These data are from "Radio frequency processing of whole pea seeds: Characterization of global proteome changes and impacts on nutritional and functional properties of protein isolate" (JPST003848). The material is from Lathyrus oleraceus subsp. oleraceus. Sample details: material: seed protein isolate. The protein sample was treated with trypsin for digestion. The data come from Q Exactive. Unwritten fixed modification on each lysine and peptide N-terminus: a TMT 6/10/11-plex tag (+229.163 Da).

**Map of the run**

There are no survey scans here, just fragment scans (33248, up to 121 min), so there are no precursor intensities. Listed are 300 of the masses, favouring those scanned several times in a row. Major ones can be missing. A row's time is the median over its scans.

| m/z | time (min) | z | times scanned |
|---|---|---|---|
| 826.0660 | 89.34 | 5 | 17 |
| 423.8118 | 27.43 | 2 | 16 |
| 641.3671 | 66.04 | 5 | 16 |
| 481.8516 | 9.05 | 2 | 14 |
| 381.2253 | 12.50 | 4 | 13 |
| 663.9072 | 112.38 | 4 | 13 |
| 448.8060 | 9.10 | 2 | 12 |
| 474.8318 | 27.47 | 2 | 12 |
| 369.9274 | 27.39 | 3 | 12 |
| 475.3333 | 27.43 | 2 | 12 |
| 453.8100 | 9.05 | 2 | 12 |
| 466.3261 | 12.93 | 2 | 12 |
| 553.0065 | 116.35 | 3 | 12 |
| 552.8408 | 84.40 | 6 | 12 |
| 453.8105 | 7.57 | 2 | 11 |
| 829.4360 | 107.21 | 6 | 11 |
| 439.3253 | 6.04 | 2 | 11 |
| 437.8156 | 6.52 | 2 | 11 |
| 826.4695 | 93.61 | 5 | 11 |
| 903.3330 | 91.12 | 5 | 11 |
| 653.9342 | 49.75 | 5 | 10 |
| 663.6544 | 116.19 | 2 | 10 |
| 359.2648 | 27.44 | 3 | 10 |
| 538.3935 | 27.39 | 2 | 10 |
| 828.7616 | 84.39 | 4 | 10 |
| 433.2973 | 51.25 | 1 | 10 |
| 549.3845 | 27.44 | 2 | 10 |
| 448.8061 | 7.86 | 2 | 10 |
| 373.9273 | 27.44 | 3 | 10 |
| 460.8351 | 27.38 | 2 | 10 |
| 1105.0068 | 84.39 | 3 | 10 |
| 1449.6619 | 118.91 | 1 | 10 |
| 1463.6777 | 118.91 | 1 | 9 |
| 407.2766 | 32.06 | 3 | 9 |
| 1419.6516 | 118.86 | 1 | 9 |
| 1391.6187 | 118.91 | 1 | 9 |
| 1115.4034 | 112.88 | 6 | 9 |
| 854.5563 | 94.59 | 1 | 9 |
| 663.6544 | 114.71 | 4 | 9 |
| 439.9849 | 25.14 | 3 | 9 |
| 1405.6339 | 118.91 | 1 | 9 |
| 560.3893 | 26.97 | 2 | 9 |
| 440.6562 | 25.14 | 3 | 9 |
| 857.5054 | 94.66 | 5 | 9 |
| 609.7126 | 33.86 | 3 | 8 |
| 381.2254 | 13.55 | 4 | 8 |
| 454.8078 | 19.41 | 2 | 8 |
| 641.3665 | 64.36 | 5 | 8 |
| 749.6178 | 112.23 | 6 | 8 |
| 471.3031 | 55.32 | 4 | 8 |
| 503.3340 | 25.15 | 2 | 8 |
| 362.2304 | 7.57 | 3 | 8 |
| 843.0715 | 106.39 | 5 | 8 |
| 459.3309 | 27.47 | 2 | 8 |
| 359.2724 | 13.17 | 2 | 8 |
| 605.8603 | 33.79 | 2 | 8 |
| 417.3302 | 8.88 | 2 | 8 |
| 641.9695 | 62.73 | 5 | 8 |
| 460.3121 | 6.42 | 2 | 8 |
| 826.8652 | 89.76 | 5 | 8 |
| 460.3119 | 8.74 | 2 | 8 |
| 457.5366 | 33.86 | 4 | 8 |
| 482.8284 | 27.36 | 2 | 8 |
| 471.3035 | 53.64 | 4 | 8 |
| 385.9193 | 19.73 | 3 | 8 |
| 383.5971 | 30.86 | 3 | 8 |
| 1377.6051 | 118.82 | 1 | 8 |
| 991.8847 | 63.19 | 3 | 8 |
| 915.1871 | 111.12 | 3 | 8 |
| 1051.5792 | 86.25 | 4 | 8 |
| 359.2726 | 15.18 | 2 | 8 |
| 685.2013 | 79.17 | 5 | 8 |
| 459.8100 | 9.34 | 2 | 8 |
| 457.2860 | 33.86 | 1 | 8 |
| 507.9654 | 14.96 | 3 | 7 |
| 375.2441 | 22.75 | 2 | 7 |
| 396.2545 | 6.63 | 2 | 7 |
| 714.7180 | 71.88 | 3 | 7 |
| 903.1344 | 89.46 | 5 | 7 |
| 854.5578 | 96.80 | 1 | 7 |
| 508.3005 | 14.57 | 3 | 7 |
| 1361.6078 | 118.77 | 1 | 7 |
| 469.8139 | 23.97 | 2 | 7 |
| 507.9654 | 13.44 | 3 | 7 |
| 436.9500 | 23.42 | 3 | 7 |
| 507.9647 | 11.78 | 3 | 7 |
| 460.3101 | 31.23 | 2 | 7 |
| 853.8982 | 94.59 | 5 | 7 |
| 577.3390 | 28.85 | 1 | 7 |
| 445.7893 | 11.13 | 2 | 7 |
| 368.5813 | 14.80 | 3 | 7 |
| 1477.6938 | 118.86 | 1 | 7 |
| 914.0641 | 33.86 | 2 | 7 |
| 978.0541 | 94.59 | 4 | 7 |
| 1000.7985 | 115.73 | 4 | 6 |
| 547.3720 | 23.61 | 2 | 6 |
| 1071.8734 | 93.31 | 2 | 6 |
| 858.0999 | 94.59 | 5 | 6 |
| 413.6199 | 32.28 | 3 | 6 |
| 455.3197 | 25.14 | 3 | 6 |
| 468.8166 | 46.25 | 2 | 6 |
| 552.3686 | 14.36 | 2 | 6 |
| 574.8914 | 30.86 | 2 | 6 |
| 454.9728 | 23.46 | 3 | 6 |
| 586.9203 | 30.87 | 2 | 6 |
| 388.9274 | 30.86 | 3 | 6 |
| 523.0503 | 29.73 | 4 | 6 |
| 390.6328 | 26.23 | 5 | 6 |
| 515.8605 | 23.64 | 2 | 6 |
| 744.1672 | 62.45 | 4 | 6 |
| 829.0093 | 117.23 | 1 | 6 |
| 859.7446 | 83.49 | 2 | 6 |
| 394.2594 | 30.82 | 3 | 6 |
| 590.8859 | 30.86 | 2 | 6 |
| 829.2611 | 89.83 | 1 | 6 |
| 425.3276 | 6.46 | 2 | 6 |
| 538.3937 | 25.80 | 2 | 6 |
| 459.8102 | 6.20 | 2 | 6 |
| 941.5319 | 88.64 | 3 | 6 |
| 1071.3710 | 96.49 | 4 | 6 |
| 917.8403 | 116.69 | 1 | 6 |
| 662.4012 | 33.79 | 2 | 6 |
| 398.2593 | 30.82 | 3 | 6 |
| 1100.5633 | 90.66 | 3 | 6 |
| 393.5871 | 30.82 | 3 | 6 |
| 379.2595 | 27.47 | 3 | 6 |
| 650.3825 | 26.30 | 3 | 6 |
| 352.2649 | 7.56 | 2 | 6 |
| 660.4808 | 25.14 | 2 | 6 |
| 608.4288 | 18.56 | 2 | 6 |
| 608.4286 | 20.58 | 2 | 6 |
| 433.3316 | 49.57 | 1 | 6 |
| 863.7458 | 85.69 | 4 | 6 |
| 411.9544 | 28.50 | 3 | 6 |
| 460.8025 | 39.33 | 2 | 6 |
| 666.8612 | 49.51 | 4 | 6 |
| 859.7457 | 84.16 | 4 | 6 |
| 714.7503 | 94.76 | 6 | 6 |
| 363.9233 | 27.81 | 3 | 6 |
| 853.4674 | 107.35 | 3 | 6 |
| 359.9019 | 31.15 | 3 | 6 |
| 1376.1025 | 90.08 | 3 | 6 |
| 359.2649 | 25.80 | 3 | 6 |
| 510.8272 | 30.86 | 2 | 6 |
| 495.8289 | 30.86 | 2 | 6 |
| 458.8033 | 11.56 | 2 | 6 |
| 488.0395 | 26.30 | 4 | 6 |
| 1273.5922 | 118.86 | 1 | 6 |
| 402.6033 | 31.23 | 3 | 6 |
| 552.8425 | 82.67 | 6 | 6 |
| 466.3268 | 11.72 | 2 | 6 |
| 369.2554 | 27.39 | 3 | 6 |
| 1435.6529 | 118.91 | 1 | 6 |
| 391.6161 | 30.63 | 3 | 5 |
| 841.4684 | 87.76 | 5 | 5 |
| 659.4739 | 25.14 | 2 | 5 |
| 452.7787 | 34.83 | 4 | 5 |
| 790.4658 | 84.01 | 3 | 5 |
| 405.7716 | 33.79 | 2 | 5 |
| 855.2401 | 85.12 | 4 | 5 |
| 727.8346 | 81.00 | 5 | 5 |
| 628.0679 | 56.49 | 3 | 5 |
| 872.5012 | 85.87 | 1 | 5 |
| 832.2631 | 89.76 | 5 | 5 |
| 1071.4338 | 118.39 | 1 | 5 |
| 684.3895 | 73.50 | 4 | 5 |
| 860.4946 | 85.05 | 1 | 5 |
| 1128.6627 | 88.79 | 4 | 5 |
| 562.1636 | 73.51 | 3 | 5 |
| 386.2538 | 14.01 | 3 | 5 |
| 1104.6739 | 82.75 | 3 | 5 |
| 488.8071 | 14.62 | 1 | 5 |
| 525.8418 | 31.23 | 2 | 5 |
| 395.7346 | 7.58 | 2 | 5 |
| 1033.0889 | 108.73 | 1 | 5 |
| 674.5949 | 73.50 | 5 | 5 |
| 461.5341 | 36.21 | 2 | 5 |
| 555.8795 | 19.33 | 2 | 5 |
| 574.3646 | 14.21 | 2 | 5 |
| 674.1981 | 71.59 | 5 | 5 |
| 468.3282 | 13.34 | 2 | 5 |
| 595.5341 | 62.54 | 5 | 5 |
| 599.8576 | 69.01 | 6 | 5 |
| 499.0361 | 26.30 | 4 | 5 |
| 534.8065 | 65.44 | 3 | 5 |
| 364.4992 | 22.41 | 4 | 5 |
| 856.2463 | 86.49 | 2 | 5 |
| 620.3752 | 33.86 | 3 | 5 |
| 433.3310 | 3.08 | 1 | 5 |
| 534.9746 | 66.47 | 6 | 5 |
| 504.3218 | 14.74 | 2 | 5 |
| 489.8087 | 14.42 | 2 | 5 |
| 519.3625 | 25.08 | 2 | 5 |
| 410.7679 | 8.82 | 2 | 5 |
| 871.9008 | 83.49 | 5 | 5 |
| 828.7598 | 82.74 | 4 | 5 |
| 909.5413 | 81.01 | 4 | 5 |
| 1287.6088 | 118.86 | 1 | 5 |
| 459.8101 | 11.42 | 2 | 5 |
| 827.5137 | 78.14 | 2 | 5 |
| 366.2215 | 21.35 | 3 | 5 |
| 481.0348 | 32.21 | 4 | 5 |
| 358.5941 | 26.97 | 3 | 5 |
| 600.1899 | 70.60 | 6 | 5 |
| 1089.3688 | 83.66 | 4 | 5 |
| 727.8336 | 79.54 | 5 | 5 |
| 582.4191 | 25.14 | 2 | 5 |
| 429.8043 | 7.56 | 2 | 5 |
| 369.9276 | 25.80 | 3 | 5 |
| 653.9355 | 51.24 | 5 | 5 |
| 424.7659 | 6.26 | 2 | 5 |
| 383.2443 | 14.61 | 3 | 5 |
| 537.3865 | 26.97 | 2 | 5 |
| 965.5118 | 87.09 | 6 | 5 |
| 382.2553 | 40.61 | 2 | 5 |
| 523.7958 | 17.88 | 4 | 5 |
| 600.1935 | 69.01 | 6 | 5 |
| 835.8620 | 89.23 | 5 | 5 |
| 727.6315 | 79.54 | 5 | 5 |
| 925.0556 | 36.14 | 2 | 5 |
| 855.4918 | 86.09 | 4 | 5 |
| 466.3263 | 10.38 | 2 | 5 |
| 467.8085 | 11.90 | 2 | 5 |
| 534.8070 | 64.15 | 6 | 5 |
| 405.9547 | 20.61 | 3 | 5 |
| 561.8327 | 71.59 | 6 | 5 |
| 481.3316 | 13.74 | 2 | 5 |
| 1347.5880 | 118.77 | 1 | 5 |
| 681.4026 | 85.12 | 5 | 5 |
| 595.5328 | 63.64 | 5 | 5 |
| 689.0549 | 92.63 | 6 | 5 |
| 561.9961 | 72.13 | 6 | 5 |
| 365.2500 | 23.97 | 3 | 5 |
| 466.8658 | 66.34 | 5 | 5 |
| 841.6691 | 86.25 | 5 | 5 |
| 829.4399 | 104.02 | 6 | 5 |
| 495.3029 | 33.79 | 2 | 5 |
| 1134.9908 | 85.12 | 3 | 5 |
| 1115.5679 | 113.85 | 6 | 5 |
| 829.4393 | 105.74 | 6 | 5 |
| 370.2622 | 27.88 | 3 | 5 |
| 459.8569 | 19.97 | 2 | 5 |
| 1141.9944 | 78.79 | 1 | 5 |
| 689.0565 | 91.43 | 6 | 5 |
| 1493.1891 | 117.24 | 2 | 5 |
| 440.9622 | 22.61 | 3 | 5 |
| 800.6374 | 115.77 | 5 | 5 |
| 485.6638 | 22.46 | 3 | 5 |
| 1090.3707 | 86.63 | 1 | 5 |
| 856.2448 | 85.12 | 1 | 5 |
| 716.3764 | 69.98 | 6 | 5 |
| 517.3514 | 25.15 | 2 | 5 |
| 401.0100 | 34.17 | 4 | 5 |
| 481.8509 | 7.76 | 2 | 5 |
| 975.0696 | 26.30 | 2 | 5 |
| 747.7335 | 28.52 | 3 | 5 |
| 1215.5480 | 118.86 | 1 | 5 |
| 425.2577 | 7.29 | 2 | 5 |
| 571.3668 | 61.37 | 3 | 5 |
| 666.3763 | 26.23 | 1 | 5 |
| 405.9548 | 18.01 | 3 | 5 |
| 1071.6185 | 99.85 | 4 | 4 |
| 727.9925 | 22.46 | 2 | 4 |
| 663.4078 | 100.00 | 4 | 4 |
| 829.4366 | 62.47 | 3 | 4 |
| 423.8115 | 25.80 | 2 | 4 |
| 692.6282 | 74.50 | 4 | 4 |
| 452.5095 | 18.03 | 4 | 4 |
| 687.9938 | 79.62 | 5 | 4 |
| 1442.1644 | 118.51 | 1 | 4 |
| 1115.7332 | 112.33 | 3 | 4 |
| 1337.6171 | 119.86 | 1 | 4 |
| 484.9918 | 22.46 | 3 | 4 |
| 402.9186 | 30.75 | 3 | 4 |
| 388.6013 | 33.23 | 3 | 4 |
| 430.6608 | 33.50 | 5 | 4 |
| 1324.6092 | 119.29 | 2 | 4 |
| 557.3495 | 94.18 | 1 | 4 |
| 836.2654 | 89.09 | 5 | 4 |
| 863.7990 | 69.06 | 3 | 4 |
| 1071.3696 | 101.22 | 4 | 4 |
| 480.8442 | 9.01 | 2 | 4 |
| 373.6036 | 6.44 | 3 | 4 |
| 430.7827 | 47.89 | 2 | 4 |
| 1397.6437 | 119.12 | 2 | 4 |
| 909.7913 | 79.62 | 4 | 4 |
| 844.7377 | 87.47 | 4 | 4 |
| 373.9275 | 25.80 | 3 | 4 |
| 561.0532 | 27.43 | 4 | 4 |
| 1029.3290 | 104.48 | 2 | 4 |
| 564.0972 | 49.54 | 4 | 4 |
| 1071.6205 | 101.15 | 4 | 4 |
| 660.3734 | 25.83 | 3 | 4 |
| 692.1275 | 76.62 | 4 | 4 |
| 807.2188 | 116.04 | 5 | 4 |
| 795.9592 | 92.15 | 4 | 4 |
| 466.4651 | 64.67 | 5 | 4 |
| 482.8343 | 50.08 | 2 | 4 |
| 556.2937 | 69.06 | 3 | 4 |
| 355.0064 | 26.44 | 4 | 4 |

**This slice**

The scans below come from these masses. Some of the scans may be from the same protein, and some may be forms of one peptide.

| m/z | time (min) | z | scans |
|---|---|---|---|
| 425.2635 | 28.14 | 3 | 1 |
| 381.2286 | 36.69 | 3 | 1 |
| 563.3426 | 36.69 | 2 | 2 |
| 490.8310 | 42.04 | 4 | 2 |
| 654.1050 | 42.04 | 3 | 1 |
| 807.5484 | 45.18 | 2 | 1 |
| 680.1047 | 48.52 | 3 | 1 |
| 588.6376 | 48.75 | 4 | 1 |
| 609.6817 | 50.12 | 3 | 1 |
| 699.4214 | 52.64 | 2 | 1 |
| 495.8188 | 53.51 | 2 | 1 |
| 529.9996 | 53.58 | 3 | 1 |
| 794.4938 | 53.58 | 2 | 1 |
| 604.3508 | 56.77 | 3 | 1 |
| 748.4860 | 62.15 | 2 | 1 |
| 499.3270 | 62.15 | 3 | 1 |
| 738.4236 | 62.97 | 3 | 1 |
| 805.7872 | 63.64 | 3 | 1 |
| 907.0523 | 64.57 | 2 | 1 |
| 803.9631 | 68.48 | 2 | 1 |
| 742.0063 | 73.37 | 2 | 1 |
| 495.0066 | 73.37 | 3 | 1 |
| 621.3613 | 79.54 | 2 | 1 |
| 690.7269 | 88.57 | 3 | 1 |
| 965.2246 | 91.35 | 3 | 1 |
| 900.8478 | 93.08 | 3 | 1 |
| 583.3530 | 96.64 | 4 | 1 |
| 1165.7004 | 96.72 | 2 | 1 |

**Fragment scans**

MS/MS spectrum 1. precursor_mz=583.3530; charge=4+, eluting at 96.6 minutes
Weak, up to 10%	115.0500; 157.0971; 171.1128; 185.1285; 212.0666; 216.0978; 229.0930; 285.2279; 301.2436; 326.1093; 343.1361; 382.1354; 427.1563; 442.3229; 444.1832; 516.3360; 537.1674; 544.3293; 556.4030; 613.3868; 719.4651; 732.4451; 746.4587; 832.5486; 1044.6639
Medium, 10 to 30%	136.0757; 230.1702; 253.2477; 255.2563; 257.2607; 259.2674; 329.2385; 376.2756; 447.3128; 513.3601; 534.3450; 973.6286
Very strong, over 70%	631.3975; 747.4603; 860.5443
Best hit: VIAAYLLAVLGGNNTPSAK (near certain, 99%)
From: Uncharacterized protein (KIW84_062186, A0A9D5A5H5)
Assigned peaks: 376.28 -> y1+ +K; 447.31 -> y2+ +A; 534.35 -> y3+ +S; 631.40 -> y4+ +P; 732.45 -> y5+ +T; 329.24 -> b1+ +V; 442.32 -> b2+ +I; 513.36 -> b3+ +A; 747.46 -> b5+ +AY; 860.54 -> b6+ +L; 973.63 -> b7+ +L; 1044.66 -> b8+ +A; 516.34 -> y3-H2O+; 613.39 -> y4-H2O+; 301.24 -> a1+; 719.47 -> a5+; 832.55 -> a6+; 115.05 -> GG internal; 171.11 -> AV internal; 185.13 -> IA internal; 216.10 -> NT internal; 229.09 -> NN internal; 343.14 -> GGNN internal; 136.08 -> imm Y; 230.17 -> tag ion

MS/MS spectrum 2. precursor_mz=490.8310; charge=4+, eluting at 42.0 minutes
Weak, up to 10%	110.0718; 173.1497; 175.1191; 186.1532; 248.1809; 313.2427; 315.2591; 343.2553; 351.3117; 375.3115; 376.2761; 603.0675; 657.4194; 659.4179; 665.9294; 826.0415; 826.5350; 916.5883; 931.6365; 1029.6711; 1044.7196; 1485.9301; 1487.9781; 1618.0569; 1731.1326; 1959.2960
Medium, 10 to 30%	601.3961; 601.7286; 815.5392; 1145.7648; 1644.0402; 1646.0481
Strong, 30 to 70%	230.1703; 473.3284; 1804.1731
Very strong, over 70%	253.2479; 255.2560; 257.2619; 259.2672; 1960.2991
Best hit: IKDTITKPK (near certain, 99%)
From: Low-temperature-induced 65 kDa protein (KIW84_012911, A0A9D5BIT4)
Assigned peaks: 376.28 -> y1+ +K; 473.33 -> y2+ +P; 931.64 -> y4+ +TK; 1044.72 -> y5+ +I; 1145.76 -> y6+ +T; 1618.06 -> y8+ +KD; 343.26 -> b1+ +I; 815.54 -> b3+ +KD; 916.59 -> b4+ +T; 1029.67 -> b5+ +I; 1487.98 -> b7+ +TK; 315.26 -> a1+; 1960.30 -> parent+; 230.17 -> tag ion

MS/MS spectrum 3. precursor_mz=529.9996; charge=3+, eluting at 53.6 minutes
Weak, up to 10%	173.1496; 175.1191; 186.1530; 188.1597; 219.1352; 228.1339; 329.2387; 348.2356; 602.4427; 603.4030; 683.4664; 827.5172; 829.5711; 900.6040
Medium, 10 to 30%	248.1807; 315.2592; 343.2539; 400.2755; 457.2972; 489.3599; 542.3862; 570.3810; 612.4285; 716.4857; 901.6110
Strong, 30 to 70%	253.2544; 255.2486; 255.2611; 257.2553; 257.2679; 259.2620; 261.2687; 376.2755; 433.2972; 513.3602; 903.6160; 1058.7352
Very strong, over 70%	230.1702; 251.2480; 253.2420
Best hit: VAIVTGGASGIGK (very likely, 90%)
From: a variant or close relative of Short-chain alcohol dehydrogenase (KIW84_012208, A0A9D5BH61)
Assigned peaks: 376.28 -> y1+ +K; 433.30 -> y2+ +G; 603.40 -> y4+ +GI; 329.24 -> b1+ +V; 400.28 -> b2+ +A; 513.36 -> b3+ +I; 612.43 -> b4+ +V; 827.52 -> b7+ +TGG; 230.17 -> tag ion

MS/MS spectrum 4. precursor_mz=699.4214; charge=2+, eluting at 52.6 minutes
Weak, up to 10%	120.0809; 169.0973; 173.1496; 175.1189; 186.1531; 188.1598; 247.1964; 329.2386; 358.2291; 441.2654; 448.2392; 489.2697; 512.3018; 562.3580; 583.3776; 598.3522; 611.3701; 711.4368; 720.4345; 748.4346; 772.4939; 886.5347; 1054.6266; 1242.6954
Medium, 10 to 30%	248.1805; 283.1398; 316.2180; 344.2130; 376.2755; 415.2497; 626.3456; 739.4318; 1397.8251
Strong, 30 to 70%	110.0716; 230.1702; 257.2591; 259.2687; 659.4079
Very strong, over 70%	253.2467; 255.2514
Best hit: NPANLPWK (near certain, 99%)
From: Glyceraldehyde-3-phosphate dehydrogenase A, chloroplastic (GAPA, P12858)
Assigned peaks: 376.28 -> y1+ +K; 562.36 -> y2+ +W; 659.41 -> y3+ +P; 772.49 -> y4+ +L; 886.53 -> y5+ +N; 1054.63 -> y7+ +PA; 344.21 -> b1+ +N; 441.27 -> b2+ +P; 512.30 -> b3+ +A; 626.35 -> b4+ +N; 739.43 -> b5+ +L; 316.22 -> a1+; 598.35 -> a4+; 711.44 -> a5+; 1397.83 -> parent+; 283.14 -> PAN internal; 230.17 -> tag ion

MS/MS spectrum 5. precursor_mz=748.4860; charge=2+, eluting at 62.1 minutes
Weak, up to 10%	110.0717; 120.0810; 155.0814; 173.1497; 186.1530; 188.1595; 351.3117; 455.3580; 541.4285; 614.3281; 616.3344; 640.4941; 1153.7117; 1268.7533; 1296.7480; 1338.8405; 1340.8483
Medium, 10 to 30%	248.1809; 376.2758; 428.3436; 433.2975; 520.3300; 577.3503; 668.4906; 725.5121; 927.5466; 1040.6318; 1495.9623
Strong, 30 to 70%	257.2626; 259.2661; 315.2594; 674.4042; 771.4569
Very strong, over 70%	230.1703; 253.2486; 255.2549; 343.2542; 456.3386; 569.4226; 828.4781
Best hit: LILVGPPGSGK (near certain, 99%)
From: adenylate kinase (KIW84_042018, A0A9D5AS10)
Assigned peaks: 376.28 -> y1+ +K; 433.30 -> y2+ +G; 520.33 -> y3+ +S; 577.35 -> y4+ +G; 674.40 -> y5+ +P; 771.46 -> y6+ +P; 828.48 -> y7+ +G; 927.55 -> y8+ +V; 1040.63 -> y9+ +L; 1153.71 -> y10+ +I; 343.25 -> b1+ +L; 456.34 -> b2+ +I; 569.42 -> b3+ +L; 668.49 -> b4+ +V; 725.51 -> b5+ +G; 315.26 -> a1+; 428.34 -> a2+; 541.43 -> a3+; 640.49 -> a4+; 1495.96 -> parent+; 155.08 -> GP internal; 230.17 -> tag ion

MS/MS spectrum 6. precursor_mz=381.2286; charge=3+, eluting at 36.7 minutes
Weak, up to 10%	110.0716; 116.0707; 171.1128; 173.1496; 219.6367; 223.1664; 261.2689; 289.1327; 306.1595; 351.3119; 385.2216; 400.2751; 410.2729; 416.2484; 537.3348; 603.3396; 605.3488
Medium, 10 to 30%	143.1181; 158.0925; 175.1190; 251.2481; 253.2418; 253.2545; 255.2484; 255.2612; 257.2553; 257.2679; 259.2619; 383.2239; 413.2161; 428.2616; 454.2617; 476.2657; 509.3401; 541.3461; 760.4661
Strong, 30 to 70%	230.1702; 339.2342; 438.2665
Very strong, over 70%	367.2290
Best hit: HAVLGLM[Oxidation]R (toss-up, 60%); alternatively HAVIGLM[Oxidation]R (long shot, 25%)
The sequence fits with Ile and with Leu.
From: Short-chain alcohol dehydrogenase (KIW84_012208, A0A9D5BH61)
Assigned peaks, assuming the first: 175.12 -> y1+ +R; 605.35 -> y5+; 367.23 -> b1+ +H; 438.27 -> b2+ +A; 219.64 -> b2++; 537.33 -> b3+ +V; 158.09 -> y1-NH3+; 428.26 -> y4-CH4SO+; 541.35 -> y5-CH4SO+; 339.23 -> a1+; 410.27 -> a2+; 509.34 -> a3+; 143.12 -> AV-CO internal; 171.11 -> AV internal; 110.07 -> imm H; 230.17 -> tag ion

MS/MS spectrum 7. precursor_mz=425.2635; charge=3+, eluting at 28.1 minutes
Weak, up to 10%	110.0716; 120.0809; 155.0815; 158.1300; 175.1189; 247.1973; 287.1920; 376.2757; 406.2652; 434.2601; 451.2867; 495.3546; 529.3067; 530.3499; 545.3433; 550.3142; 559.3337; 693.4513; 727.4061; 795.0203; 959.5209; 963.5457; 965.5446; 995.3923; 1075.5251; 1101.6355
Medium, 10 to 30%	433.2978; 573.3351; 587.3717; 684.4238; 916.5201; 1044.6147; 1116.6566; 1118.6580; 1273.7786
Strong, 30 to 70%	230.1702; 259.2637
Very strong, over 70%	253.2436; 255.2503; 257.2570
Best hit: GFRPGPGK (near certain, 99%)
From: Biotin carboxylase (KIW84_070615, A0A9D4VGS8)
Assigned peaks: 376.28 -> y1+ +K; 433.30 -> y2+ +G; 530.35 -> y3+ +P; 587.37 -> y4+ +G; 684.42 -> y5+ +P; 287.19 -> b1+ +G; 434.26 -> b2+ +F; 573.34 -> b3-NH3+; 727.41 -> b5-NH3+; 406.27 -> a2+; 1273.78 -> parent+; 120.08 -> imm F; 230.17 -> tag ion

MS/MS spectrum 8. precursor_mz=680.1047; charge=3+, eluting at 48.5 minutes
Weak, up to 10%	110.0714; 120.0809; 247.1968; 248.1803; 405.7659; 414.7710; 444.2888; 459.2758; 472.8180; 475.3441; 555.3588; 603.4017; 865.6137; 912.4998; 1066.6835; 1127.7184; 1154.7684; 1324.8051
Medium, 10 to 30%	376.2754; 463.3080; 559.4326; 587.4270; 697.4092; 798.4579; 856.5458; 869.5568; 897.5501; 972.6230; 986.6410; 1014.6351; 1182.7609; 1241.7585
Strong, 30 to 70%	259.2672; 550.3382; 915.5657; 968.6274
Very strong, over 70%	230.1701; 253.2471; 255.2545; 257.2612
Best hit: AGTVGKPLPGVQVK (very likely, 90%)
From: Malonate--CoA ligase (KIW84_077100, A0A9D5A0A1)
Assigned peaks: 376.28 -> y1+ +K; 475.34 -> y2+ +V; 603.40 -> y3+ +Q; 856.55 -> y6+ +PGV; 1066.68 -> y8+ +PL; 869.56 -> y13++; 459.28 -> b3+ +AGT; 972.62 -> b6+ +VGK; 1182.76 -> b8+ +PL; 1154.77 -> a8+; 230.17 -> tag ion

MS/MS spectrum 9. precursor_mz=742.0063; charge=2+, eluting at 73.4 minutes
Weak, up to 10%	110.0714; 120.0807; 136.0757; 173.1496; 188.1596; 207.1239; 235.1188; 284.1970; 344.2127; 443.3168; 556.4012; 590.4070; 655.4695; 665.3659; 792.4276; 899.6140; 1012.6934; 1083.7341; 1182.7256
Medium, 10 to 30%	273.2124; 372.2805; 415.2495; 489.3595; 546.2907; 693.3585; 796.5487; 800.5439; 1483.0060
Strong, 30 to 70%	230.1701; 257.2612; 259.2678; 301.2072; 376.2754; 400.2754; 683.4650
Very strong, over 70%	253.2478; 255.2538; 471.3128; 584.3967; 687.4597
Best hit: AVALVLPTLK (near certain, 99%)
From: Glyceraldehyde-3-phosphate dehydrogenase A, chloroplastic (GAPA, P12858)
Assigned peaks: 376.28 -> y1+ +K; 489.36 -> y2+ +L; 590.41 -> y3+ +T; 687.46 -> y4+ +P; 800.54 -> y5+ +L; 899.61 -> y6+ +V; 1012.69 -> y7+ +L; 1083.73 -> y8+ +A; 301.21 -> b1+ +A; 400.28 -> b2+ +V; 471.31 -> b3+ +A; 584.40 -> b4+ +L; 683.47 -> b5+ +V; 796.55 -> b6+ +L; 273.21 -> a1+; 372.28 -> a2+; 443.32 -> a3+; 556.40 -> a4+; 655.47 -> a5+; 1483.01 -> parent+; 284.20 -> VAL internal; 230.17 -> tag ion

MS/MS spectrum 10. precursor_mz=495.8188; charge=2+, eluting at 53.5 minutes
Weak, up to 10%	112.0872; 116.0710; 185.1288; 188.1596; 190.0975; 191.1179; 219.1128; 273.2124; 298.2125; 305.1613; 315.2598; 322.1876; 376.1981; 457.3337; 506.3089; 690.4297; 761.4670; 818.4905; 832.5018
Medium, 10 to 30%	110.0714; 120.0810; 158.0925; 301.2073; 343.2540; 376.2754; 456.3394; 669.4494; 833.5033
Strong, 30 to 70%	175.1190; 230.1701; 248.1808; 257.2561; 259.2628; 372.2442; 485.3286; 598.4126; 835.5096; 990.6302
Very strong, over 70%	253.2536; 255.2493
Best hit: AALLAFR (near certain, 99%)
From: Leucine-rich repeat-containing N-terminal plant-type domain-containing protein (KIW84_057927, A0A9D4X4H5)
Assigned peaks: 175.12 -> y1+ +R; 322.19 -> y2+ +F; 506.31 -> y4+ +LA; 690.43 -> y6+ +AL; 301.21 -> b1+ +A; 372.24 -> b2+ +A; 485.33 -> b3+ +L; 598.41 -> b4+ +L; 669.45 -> b5+ +A; 158.09 -> y1-NH3+; 305.16 -> y2-NH3+; 376.20 -> y3-NH3+; 273.21 -> a1+; 457.33 -> a3+; 990.63 -> parent+; 298.21 -> ALL internal; 112.09 -> imm R-NH3; 120.08 -> imm F; 230.17 -> tag ion

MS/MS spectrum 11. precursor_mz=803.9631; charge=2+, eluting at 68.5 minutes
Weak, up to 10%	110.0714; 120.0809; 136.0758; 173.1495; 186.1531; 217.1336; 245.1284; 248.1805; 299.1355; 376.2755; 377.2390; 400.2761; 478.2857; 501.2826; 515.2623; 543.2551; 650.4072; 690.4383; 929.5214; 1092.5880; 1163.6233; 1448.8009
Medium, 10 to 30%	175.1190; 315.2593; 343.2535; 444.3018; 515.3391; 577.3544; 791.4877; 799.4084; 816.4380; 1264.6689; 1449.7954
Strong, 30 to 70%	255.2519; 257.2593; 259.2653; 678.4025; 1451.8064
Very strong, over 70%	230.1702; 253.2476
Best hit: ITAYLPSGGPFVR (near certain, 99%)
From: Biotin carboxylase (KIW84_070615, A0A9D4VGS8)
Assigned peaks: 175.12 -> y1+ +R; 816.44 -> y8+; 929.52 -> y9+ +L; 1092.59 -> y10+ +Y; 1163.62 -> y11+ +A; 1264.67 -> y12+ +T; 343.25 -> b1+ +I; 444.30 -> b2+ +T; 515.34 -> b3+ +A; 678.40 -> b4+ +Y; 791.49 -> b5+ +L; 501.28 -> y4-NH3+; 799.41 -> y8-NH3+; 315.26 -> a1+; 650.41 -> a4+; 299.14 -> PSGG internal; 543.26 -> PSGGPF internal; 120.08 -> imm F; 136.08 -> imm Y; 230.17 -> tag ion

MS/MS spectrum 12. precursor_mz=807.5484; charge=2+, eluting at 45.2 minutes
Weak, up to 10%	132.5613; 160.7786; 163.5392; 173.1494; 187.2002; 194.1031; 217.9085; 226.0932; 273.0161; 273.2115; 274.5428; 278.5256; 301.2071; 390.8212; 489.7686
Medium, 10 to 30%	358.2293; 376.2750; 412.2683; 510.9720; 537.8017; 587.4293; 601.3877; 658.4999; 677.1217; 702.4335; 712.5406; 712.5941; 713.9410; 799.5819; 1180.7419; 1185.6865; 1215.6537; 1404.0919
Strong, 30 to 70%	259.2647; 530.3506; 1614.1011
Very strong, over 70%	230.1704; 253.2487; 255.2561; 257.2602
Best hit: KVLITAPGK (near certain, 99%)
From: Glyceraldehyde-3-phosphate dehydrogenase A, chloroplastic (GAPA, P12858)
Assigned peaks: 376.28 -> y1+ +K; 530.35 -> y3+ +PG; 601.39 -> y4+ +A; 702.43 -> y5+ +T; 587.43 -> b1+ +K; 799.58 -> b3+ +VL; 658.50 -> a2+; 1614.10 -> parent+; 230.17 -> tag ion

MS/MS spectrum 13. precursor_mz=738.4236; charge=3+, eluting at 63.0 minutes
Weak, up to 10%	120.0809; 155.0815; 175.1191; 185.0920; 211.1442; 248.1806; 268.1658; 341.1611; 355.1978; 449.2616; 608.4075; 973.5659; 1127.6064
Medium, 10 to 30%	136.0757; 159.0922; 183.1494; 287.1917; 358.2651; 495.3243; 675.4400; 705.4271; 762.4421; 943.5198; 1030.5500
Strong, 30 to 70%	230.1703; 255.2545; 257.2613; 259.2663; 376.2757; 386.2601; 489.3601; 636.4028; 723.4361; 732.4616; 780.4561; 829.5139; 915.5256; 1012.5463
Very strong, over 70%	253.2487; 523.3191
Best hit: GVHLSGYSPLGSPGWLK (near certain, 99%)
From: a variant or close relative of NADPH-dependent aldo-keto reductase (KIW84_043343, A0A9D4XF56)
Assigned peaks: 376.28 -> y1+ +K; 489.36 -> y2+ +L; 675.44 -> y3+ +W; 732.46 -> y4+ +G; 829.51 -> y5+ +P; 973.57 -> y7+ +GS; 287.19 -> b1+ +G; 386.26 -> b2+ +V; 523.32 -> b3+ +H; 636.40 -> b4+ +L; 723.44 -> b5+ +S; 780.46 -> b6+ +G; 943.52 -> b7+ +Y; 1030.55 -> b8+ +S; 1127.61 -> b9+ +P; 705.43 -> b5-H2O+; 762.44 -> b6-H2O+; 1012.55 -> b8-H2O+; 358.27 -> a2+; 495.32 -> a3+; 608.41 -> a4+; 915.53 -> a7+; 155.08 -> PG internal; 183.15 -> PL-CO internal; 185.09 -> SP internal; 211.14 -> PL internal; 268.17 -> PLG internal; 341.16 -> PGW internal; 355.20 -> SPLG internal; 136.08 -> imm Y; 159.09 -> imm W; 230.17 -> tag ion

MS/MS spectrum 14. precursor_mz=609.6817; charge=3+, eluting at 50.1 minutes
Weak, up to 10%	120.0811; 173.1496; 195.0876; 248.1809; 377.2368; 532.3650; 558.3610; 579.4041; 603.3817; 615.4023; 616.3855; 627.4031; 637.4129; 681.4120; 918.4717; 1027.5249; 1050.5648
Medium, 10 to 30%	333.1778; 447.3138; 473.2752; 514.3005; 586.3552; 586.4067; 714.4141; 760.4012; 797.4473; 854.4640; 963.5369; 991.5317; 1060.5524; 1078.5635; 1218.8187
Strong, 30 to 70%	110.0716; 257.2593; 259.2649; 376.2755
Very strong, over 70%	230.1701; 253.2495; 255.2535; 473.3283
Best hit: WGLQM[Oxidation]GHSVLPK (near certain, 99%)
From: NADPH-dependent aldo-keto reductase (KIW84_043343, A0A9D4XF56)
Assigned peaks: 376.28 -> y1+ +K; 473.33 -> y2+ +P; 586.41 -> y3+ +L; 473.28 -> b2+ +WG; 586.36 -> b3+ +L; 714.41 -> b4+ +Q; 918.47 -> b6+ +M[Oxidation]G; 797.45 -> b5-CH4SO+; 991.53 -> b7-CH4SO+; 1078.56 -> b8-CH4SO+; 558.36 -> a3+; 110.07 -> imm H; 230.17 -> tag ion

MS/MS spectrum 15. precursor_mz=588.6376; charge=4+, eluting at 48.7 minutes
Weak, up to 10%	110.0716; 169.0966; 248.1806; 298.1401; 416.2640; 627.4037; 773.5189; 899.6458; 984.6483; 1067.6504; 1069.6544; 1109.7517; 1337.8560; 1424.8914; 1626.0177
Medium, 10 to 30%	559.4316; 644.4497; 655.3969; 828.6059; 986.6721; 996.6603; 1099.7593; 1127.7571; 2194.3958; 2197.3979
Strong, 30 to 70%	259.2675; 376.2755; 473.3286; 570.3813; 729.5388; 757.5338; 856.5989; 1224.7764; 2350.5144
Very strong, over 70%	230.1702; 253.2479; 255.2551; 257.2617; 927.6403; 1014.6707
Best hit: KGIVASLPAEKPPK (near certain, 99%)
From: adenylate kinase (KIW84_042018, A0A9D5AS10)
Assigned peaks: 376.28 -> y1+ +K; 473.33 -> y2+ +P; 570.38 -> y3+ +P; 1224.78 -> y7+; 1337.86 -> y8+ +L; 644.45 -> b2+ +KG; 757.53 -> b3+ +I; 856.60 -> b4+ +V; 927.64 -> b5+ +A; 1014.67 -> b6+ +S; 1127.76 -> b7+ +L; 1424.89 -> b10+ +PAE; 996.66 -> b6-H2O+; 1109.75 -> b7-H2O+; 559.43 -> a1+; 729.54 -> a3+; 828.61 -> a4+; 899.65 -> a5+; 986.67 -> a6+; 1099.76 -> a7+; 169.10 -> PA internal; 298.14 -> PAE internal; 655.40 -> PAEK internal; 230.17 -> tag ion

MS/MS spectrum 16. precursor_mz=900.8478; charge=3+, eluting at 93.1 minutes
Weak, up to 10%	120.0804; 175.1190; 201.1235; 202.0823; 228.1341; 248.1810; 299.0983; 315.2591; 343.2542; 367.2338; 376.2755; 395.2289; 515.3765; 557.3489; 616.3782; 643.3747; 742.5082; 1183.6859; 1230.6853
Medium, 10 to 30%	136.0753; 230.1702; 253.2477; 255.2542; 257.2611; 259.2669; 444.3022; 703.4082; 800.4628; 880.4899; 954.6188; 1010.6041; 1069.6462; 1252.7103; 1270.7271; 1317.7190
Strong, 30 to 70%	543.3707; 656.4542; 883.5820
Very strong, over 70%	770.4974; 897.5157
Best hit: LTVLNIADNSISGYLPPSLTNLR (near certain, 99%)
From: Leucine-rich repeat-containing N-terminal plant-type domain-containing protein (KIW84_057927, A0A9D4X4H5)
Assigned peaks: 175.12 -> y1+ +R; 616.38 -> y5+; 703.41 -> y6+ +S; 800.46 -> y7+ +P; 897.52 -> y8+ +P; 1010.60 -> y9+ +L; 1230.69 -> y11+ +GY; 1317.72 -> y12+ +S; 343.25 -> b1+ +L; 444.30 -> b2+ +T; 543.37 -> b3+ +V; 656.45 -> b4+ +L; 770.50 -> b5+ +N; 883.58 -> b6+ +I; 954.62 -> b7+ +A; 1069.65 -> b8+ +D; 1183.69 -> b9+ +N; 1270.73 -> b10+ +S; 880.49 -> y8-NH3+; 1252.71 -> b10-H2O+; 315.26 -> a1+; 515.38 -> a3+; 742.51 -> a5+; 201.12 -> TV internal; 202.08 -> NS internal; 228.13 -> LN internal; 395.23 -> LPPS internal; 136.08 -> imm Y; 230.17 -> tag ion

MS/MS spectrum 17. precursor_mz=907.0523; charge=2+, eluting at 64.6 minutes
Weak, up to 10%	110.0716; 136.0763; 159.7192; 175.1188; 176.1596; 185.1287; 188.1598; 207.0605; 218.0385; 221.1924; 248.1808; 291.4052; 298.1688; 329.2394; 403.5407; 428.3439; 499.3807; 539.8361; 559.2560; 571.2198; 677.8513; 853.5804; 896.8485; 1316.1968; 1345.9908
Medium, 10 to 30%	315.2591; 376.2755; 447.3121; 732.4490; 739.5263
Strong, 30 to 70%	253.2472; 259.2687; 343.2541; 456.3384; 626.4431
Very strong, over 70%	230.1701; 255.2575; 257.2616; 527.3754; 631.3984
Against scan 1, the neutral mass is about 517.29 Da lighter. Shared peaks include scan 1's y1+, y2+, y4+ and y5+. Shifted by that mass: scan 1's b6+ to 343.25 (b1+ here), b7+ to 456.34 (b2+ here), b8+ to 527.38 (b3+ here).
Best hit: LLAVLGGNNTPSAK (near certain, 99%)
From: Uncharacterized protein (KIW84_062186, A0A9D5A5H5)
Assigned peaks: 376.28 -> y1+ +K; 447.31 -> y2+ +A; 631.40 -> y4+ +PS; 732.45 -> y5+ +T; 343.25 -> b1+ +L; 456.34 -> b2+ +L; 527.38 -> b3+ +A; 626.44 -> b4+ +V; 739.53 -> b5+ +L; 315.26 -> a1+; 428.34 -> a2+; 499.38 -> a3+; 185.13 -> LA internal; 230.17 -> tag ion

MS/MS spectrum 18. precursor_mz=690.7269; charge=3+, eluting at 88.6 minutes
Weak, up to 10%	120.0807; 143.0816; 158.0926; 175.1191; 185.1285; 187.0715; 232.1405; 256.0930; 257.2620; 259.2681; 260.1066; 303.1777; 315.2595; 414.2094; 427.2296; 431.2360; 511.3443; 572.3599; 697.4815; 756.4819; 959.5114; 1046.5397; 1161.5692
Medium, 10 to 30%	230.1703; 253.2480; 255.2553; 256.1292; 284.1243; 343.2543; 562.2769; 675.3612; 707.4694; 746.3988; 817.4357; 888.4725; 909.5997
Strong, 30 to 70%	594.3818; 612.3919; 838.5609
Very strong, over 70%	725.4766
Best hit: IPATLIADSAAAALMQAGR (near certain, 99%)
From: Methylthioribose-1-phosphate isomerase (KIW84_013725, A0A9D5BKZ2)
Assigned peaks: 175.12 -> y1+ +R; 232.14 -> y2+ +G; 303.18 -> y3+ +A; 431.24 -> y4+ +Q; 562.28 -> y5+ +M; 675.36 -> y6+ +L; 746.40 -> y7+ +A; 817.44 -> y8+ +A; 888.47 -> y9+ +A; 959.51 -> y10+ +A; 1046.54 -> y11+ +S; 1161.57 -> y12+ +D; 343.25 -> b1+ +I; 511.34 -> b3+ +PA; 612.39 -> b4+ +T; 725.48 -> b5+ +L; 838.56 -> b6+ +I; 909.60 -> b7+ +A; 158.09 -> y1-NH3+; 414.21 -> y4-NH3+; 594.38 -> b4-H2O+; 707.47 -> b5-H2O+; 315.26 -> a1+; 697.48 -> a5+; 143.08 -> AA internal; 185.13 -> IA internal; 187.07 -> AD internal; 260.11 -> MQ internal; 230.17 -> tag ion

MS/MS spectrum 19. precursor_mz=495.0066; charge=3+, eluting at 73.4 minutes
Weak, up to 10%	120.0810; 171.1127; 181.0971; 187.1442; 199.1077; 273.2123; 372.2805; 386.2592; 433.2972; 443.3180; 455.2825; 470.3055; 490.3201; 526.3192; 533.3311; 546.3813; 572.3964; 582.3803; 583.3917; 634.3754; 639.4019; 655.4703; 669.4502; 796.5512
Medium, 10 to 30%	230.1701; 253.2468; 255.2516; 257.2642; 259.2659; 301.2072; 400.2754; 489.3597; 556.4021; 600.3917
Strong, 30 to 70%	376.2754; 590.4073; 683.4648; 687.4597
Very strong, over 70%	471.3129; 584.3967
The same neutral mass as scan 9, in a different charge state and at about the same time. Recurring here: scan 9's b3+, b4+, b5+, b6+, y1+, y2+, y3+ and y4+.
Best hit: AVALVLPTLK (near certain, 99%)
From: Glyceraldehyde-3-phosphate dehydrogenase A, chloroplastic (GAPA, P12858)
Assigned peaks: 376.28 -> y1+ +K; 489.36 -> y2+ +L; 590.41 -> y3+ +T; 687.46 -> y4+ +P; 301.21 -> b1+ +A; 400.28 -> b2+ +V; 471.31 -> b3+ +A; 584.40 -> b4+ +L; 683.46 -> b5+ +V; 796.55 -> b6+ +L; 572.40 -> y3-H2O+; 669.45 -> y4-H2O+; 583.39 -> y9-NH3++; 273.21 -> a1+; 372.28 -> a2+; 443.32 -> a3+; 556.40 -> a4+; 655.47 -> a5+; 171.11 -> VA internal; 181.10 -> PT-H2O internal; 199.11 -> PT internal; 230.17 -> tag ion

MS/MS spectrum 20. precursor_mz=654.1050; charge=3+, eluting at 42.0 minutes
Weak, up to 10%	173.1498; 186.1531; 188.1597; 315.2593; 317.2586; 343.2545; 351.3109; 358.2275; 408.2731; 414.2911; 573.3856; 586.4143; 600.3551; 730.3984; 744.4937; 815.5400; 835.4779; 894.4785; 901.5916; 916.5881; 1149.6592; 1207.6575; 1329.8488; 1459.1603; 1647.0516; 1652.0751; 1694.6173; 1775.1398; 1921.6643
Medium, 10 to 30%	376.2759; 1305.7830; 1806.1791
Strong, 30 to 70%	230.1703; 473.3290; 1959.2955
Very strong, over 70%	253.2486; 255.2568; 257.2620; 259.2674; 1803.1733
Same neutral mass as scan 2, in a different charge state and at about the same time. Shared peaks include that scan's b1+, b3+, b4+, y1+ and y2+.
Best hit: IKDTITKPK (very likely, 90%)
From: Low-temperature-induced 65 kDa protein (KIW84_012911, A0A9D5BIT4)
Assigned peaks: 376.28 -> y1+ +K; 473.33 -> y2+ +P; 573.39 -> y6++; 343.25 -> b1+ +I; 815.54 -> b3+ +KD; 408.27 -> b3++; 916.59 -> b4+ +T; 744.49 -> b7++ +ITK; 315.26 -> a1+; 230.17 -> tag ion

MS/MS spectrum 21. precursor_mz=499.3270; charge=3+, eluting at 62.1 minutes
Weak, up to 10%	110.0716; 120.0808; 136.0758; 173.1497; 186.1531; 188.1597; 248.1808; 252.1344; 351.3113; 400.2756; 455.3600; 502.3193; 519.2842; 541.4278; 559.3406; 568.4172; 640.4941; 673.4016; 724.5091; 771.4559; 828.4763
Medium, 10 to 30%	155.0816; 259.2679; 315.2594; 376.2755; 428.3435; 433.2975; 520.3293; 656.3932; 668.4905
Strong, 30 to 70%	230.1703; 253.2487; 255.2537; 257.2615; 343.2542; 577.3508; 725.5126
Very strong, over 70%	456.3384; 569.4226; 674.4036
The same neutral mass as scan 5, in a different charge state and at about the same time. The peaks in common include scan 5's b5+, y1+, y2+, y3+, y4+, y5+, y6+ and y7+.
Best hit: LILVGPPGSGK (near certain, 99%)
From: adenylate kinase (KIW84_042018, A0A9D5AS10)
Assigned peaks: 376.28 -> y1+ +K; 433.30 -> y2+ +G; 520.33 -> y3+ +S; 577.35 -> y4+ +G; 674.40 -> y5+ +P; 771.46 -> y6+ +P; 828.48 -> y7+ +G; 343.25 -> b1+ +L; 456.34 -> b2+ +I; 569.42 -> b3+ +L; 668.49 -> b4+ +V; 725.51 -> b5+ +G; 502.32 -> y3-H2O+; 559.34 -> y4-H2O+; 656.39 -> y5-H2O+; 315.26 -> a1+; 428.34 -> a2+; 541.43 -> a3+; 640.49 -> a4+; 155.08 -> GP internal; 252.13 -> GPP internal; 230.17 -> tag ion

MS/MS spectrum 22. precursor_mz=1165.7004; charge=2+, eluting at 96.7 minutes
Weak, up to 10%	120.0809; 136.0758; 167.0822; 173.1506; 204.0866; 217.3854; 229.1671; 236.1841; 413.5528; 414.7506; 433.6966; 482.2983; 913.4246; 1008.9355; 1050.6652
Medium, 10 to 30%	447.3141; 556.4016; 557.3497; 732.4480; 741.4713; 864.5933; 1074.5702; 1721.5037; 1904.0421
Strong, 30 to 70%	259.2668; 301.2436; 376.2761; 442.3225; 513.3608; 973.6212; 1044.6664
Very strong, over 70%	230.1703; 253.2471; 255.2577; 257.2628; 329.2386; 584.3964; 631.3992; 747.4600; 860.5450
The same neutral mass as scan 1, in a different charge state and at about the same time. The peaks in common include that scan's b5+, b6+, b7+, b8+, y1+, y2+, y4+ and y5+.
Best hit: VIAAYLLAVLGGNNTPSAK (near certain, 99%)
From: Uncharacterized protein (KIW84_062186, A0A9D5A5H5)
Assigned peaks: 376.28 -> y1+ +K; 447.31 -> y2+ +A; 631.40 -> y4+ +PS; 732.45 -> y5+ +T; 1074.57 -> y9+; 329.24 -> b1+ +V; 442.32 -> b2+ +I; 513.36 -> b3+ +A; 584.40 -> b4+ +A; 747.46 -> b5+ +Y; 860.55 -> b6+ +L; 973.62 -> b7+ +L; 1044.67 -> b8+ +A; 301.24 -> a1+; 556.40 -> a4+; 136.08 -> imm Y; 230.17 -> tag ion

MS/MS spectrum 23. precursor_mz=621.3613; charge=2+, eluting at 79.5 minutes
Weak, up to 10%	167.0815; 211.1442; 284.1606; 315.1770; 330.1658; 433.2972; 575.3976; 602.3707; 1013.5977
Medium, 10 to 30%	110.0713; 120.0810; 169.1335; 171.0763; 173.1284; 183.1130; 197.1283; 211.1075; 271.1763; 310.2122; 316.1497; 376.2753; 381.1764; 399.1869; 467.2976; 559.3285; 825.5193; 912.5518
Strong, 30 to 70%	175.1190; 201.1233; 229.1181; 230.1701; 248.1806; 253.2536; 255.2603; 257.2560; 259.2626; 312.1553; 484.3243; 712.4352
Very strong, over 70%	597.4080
Best hit: no confident match

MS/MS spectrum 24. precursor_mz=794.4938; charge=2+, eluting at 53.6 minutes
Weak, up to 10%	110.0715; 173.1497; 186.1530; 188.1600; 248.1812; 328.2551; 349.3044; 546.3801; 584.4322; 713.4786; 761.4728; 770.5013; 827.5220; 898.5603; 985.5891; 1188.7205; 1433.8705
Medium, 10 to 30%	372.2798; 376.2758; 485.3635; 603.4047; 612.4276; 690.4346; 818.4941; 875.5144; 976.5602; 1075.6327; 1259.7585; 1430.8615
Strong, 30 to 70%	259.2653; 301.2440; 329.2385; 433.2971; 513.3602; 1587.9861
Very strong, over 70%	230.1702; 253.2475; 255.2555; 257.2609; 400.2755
Same neutral mass as scan 3, at another charge and at about the same time. The peaks in common include scan 3's b1+, b2+, b3+, b4+, b7+, y1+, y2+ and y4+.
Best hit: VAIVTGGASGIGK (near certain, 99%)
From: a variant or close relative of Short-chain alcohol dehydrogenase (KIW84_012208, A0A9D5BH61)
Assigned peaks: 376.28 -> y1+ +K; 433.30 -> y2+ +G; 546.38 -> y3+ +I; 603.40 -> y4+ +G; 690.43 -> y5+ +S; 761.47 -> y6+ +A; 818.49 -> y7+ +G; 875.51 -> y8+ +G; 976.56 -> y9+ +T; 1075.63 -> y10+ +V; 1188.72 -> y11+ +I; 1259.76 -> y12+ +A; 329.24 -> b1+ +V; 400.28 -> b2+ +A; 513.36 -> b3+ +I; 612.43 -> b4+ +V; 713.48 -> b5+ +T; 770.50 -> b6+ +G; 827.52 -> b7+ +G; 898.56 -> b8+ +A; 985.59 -> b9+ +S; 301.24 -> a1+; 372.28 -> a2+; 485.36 -> a3+; 584.43 -> a4+; 1587.99 -> parent+; 230.17 -> tag ion

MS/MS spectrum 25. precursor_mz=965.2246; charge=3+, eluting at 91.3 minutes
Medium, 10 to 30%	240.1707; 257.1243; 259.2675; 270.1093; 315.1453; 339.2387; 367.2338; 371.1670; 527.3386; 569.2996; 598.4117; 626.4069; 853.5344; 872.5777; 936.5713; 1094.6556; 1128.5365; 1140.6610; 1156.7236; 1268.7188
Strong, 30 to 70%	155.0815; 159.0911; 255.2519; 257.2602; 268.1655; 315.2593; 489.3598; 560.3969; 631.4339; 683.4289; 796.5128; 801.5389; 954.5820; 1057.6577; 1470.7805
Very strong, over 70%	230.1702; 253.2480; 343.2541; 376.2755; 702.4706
Best hit: IPSVGLGTWQSDPGLVGQAVAAAIK (near certain, 99%)
From: NADPH-dependent aldo-keto reductase (KIW84_043343, A0A9D4XF56)
Assigned peaks: 376.28 -> y1+ +K; 489.36 -> y2+ +I; 560.40 -> y3+ +A; 631.43 -> y4+ +A; 702.47 -> y5+ +A; 801.54 -> y6+ +V; 872.58 -> y7+ +A; 1057.66 -> y9+ +GQ; 1156.72 -> y10+ +V; 343.25 -> b1+ +I; 527.34 -> b3+ +PS; 626.41 -> b4+ +V; 683.43 -> b5+ +G; 796.51 -> b6+ +L; 853.53 -> b7+ +G; 954.58 -> b8+ +T; 1140.66 -> b9+ +W; 1268.72 -> b10+ +Q; 1470.78 -> b12+ +SD; 936.57 -> b8-H2O+; 315.26 -> a1+; 598.41 -> a4+; 155.08 -> PG internal; 257.12 -> GQA internal; 268.17 -> PGL internal; 270.11 -> DPG internal; 315.15 -> WQ internal; 367.23 -> PGLV internal; 159.09 -> imm W; 230.17 -> tag ion

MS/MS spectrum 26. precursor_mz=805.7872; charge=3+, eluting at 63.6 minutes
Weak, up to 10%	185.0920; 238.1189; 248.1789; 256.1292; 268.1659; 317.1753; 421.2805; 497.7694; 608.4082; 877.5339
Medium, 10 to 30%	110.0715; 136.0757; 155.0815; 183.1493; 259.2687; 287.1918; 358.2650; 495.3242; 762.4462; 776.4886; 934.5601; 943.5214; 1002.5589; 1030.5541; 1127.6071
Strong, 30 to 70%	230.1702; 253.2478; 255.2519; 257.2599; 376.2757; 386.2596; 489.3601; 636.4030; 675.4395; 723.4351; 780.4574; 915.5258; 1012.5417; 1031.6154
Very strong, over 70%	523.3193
Best hit: GVHLSGYSPLGSPGTTWLK (near certain, 99%)
From: NADPH-dependent aldo-keto reductase (KIW84_043343, A0A9D4XF56)
Assigned peaks: 376.28 -> y1+ +K; 489.36 -> y2+ +L; 675.44 -> y3+ +W; 776.49 -> y4+ +T; 877.53 -> y5+ +T; 934.56 -> y6+ +G; 1031.62 -> y7+ +P; 287.19 -> b1+ +G; 386.26 -> b2+ +V; 523.32 -> b3+ +H; 636.40 -> b4+ +L; 723.44 -> b5+ +S; 780.46 -> b6+ +G; 943.52 -> b7+ +Y; 1030.55 -> b8+ +S; 1127.61 -> b9+ +P; 762.45 -> b6-H2O+; 1012.54 -> b8-H2O+; 358.27 -> a2+; 495.32 -> a3+; 608.41 -> a4+; 915.53 -> a7+; 1002.56 -> a8+; 155.08 -> PG internal; 185.09 -> SP internal; 238.12 -> PGT-H2O internal; 256.13 -> PGT internal; 268.17 -> PLG internal; 110.07 -> imm H; 136.08 -> imm Y; 230.17 -> tag ion

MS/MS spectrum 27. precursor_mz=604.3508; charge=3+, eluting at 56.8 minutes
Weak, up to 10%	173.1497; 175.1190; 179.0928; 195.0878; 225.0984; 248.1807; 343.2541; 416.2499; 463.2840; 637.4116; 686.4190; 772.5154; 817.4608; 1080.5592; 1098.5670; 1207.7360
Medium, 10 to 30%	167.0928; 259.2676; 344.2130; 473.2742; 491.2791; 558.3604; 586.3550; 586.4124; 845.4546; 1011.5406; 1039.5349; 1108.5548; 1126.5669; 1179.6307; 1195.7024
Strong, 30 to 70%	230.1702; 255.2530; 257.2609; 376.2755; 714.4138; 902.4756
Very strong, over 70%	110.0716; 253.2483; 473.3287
Against scan 14, this peptide measures about 15.99 Da lighter. Recurring here: that scan's b2+, b3+, b4+, y1+, y2+ and y3+. Shifted by that mass: that scan's b6+ to 902.48.
Best hit: WGLQMGHSVLPK (near certain, 99%)
From: NADPH-dependent aldo-keto reductase (KIW84_043343, A0A9D4XF56)
Assigned peaks: 376.28 -> y1+ +K; 473.33 -> y2+ +P; 586.41 -> y3+ +L; 772.52 -> y5+ +SV; 416.25 -> b1+ +W; 473.27 -> b2+ +G; 586.36 -> b3+ +L; 714.41 -> b4+ +Q; 845.45 -> b5+ +M; 902.48 -> b6+ +G; 1039.53 -> b7+ +H; 1126.57 -> b8+ +S; 1108.55 -> b8-H2O+; 558.36 -> a3+; 686.42 -> a4+; 817.46 -> a5+; 1011.54 -> a7+; 1098.57 -> a8+; 167.09 -> GH-CO internal; 195.09 -> GH internal; 225.10 -> HS internal; 110.07 -> imm H; 230.17 -> tag ion

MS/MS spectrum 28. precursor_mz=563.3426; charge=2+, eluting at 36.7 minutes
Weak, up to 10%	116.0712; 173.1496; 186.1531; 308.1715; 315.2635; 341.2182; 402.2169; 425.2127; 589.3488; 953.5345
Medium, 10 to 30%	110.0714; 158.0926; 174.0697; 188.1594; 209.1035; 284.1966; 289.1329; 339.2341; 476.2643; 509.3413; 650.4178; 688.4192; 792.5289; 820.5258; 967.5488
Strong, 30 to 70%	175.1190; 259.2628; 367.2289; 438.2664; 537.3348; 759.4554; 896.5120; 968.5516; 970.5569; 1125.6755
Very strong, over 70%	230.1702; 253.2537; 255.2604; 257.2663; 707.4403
Best hit: HAVLGLMR (likely, 70%); alternatively HAVIGLMR (long shot, 30%)
The sequence fits with Ile and with Leu.
From: Short-chain alcohol dehydrogenase (KIW84_012208, A0A9D5BH61)
Assigned peaks, assuming the first: 175.12 -> y1+ +R; 476.26 -> y4+ +GLM; 589.35 -> y5+ +L; 688.42 -> y6+ +V; 759.46 -> y7+ +A; 367.23 -> b1+ +H; 438.27 -> b2+ +A; 537.33 -> b3+ +V; 650.42 -> b4+ +L; 707.44 -> b5+ +G; 820.53 -> b6+ +L; 158.09 -> y1-NH3+; 289.13 -> y2-NH3+; 402.22 -> y3-NH3+; 339.23 -> a1+; 509.34 -> a3+; 792.53 -> a6+; 1125.68 -> parent+; 284.20 -> AVL internal; 341.22 -> AVLG internal; 110.07 -> imm H; 230.17 -> tag ion

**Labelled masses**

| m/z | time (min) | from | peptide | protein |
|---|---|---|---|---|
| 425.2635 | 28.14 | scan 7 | GFRPGPGK | Biotin carboxylase (A0A9D4VGS8) |
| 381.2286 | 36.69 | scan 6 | HAVLGLM[Oxidation]R (I or L uncertain) | Short-chain alcohol dehydrogenase (A0A9D5BH61) |
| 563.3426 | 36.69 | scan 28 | HAVLGLMR (I or L uncertain) | Short-chain alcohol dehydrogenase (A0A9D5BH61) |
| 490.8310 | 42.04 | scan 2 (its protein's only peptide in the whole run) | IKDTITKPK | Low-temperature-induced 65 kDa protein (A0A9D5BIT4) (rests on one peptide) |
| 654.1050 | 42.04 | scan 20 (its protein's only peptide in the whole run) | IKDTITKPK | Low-temperature-induced 65 kDa protein (A0A9D5BIT4) (rests on one peptide) |
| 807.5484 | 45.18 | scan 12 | KVLITAPGK | GAPA |
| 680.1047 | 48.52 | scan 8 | AGTVGKPLPGVQVK | Malonate--CoA ligase (A0A9D5A0A1) |
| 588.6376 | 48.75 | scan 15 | KGIVASLPAEKPPK | adenylate kinase (A0A9D5AS10) |
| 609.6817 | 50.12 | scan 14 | WGLQM[Oxidation]GHSVLPK | NADPH-dependent aldo-keto reductase (A0A9D4XF56) |
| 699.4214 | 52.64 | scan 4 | NPANLPWK | GAPA |
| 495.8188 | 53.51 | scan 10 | AALLAFR | Leucine-rich repeat-containing N-terminal plant-type domain-containing protein (A0A9D4X4H5) |
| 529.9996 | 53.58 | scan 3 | VAIVTGGASGIGK | a variant or close relative of Short-chain alcohol dehydrogenase (A0A9D5BH61) |
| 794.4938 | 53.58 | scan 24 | VAIVTGGASGIGK | a variant or close relative of Short-chain alcohol dehydrogenase (A0A9D5BH61) |
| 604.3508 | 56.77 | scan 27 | WGLQMGHSVLPK | NADPH-dependent aldo-keto reductase (A0A9D4XF56) |
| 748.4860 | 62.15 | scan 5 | LILVGPPGSGK | adenylate kinase (A0A9D5AS10) |
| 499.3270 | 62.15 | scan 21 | LILVGPPGSGK | adenylate kinase (A0A9D5AS10) |
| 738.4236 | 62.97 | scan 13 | GVHLSGYSPLGSPGWLK | a variant or close relative of NADPH-dependent aldo-keto reductase (A0A9D4XF56) |
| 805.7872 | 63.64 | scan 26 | GVHLSGYSPLGSPGTTWLK | NADPH-dependent aldo-keto reductase (A0A9D4XF56) |
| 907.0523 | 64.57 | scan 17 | LLAVLGGNNTPSAK | Uncharacterized protein (A0A9D5A5H5) |
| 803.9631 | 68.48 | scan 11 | ITAYLPSGGPFVR | Biotin carboxylase (A0A9D4VGS8) |
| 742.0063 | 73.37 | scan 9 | AVALVLPTLK | GAPA |
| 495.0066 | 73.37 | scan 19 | AVALVLPTLK | GAPA |
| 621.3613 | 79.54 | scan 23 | unlabelled | - |
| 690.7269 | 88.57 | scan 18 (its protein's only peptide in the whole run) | IPATLIADSAAAALMQAGR | Methylthioribose-1-phosphate isomerase (A0A9D5BKZ2) (rests on one peptide) |
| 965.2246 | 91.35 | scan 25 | IPSVGLGTWQSDPGLVGQAVAAAIK | NADPH-dependent aldo-keto reductase (A0A9D4XF56) |
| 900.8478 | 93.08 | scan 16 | LTVLNIADNSISGYLPPSLTNLR | Leucine-rich repeat-containing N-terminal plant-type domain-containing protein (A0A9D4X4H5) |
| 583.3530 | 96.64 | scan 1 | VIAAYLLAVLGGNNTPSAK | Uncharacterized protein (A0A9D5A5H5) |
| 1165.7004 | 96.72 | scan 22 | VIAAYLLAVLGGNNTPSAK | Uncharacterized protein (A0A9D5A5H5) |

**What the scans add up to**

- Scans 1, 17 and 22: 2 peptides of Uncharacterized protein (KIW84_062186, A0A9D5A5H5). These scans cover residues 3-21 of its 116 residues.
- Scans 3, 6, 24 and 28: 2 peptides of Short-chain alcohol dehydrogenase (KIW84_012208, A0A9D5BH61) or of its close relatives.
- Scans 4, 9, 12 and 19: 3 peptides of Glyceraldehyde-3-phosphate dehydrogenase A, chloroplastic (GAPA, P12858). These scans cover residues 150-157, 187-195 and 285-294 of its 405 residues.
- Scans 5, 15 and 21: 2 peptides of adenylate kinase (KIW84_042018, A0A9D5AS10). These scans cover residues 32-42 and 218-231 of its 243 residues.
- Scans 7 and 11: 2 peptides of Biotin carboxylase (KIW84_070615, A0A9D4VGS8). These scans cover residues 419-439 of its 554 residues.
- Scans 10 and 16: 2 peptides of Leucine-rich repeat-containing N-terminal plant-type domain-containing protein (KIW84_057927, A0A9D4X4H5). These scans cover residues 34-40 and 161-183 of its 372 residues.
- Scans 13, 14, 25, 26 and 27: 4 peptides of NADPH-dependent aldo-keto reductase (KIW84_043343, A0A9D4XF56) or of its close relatives.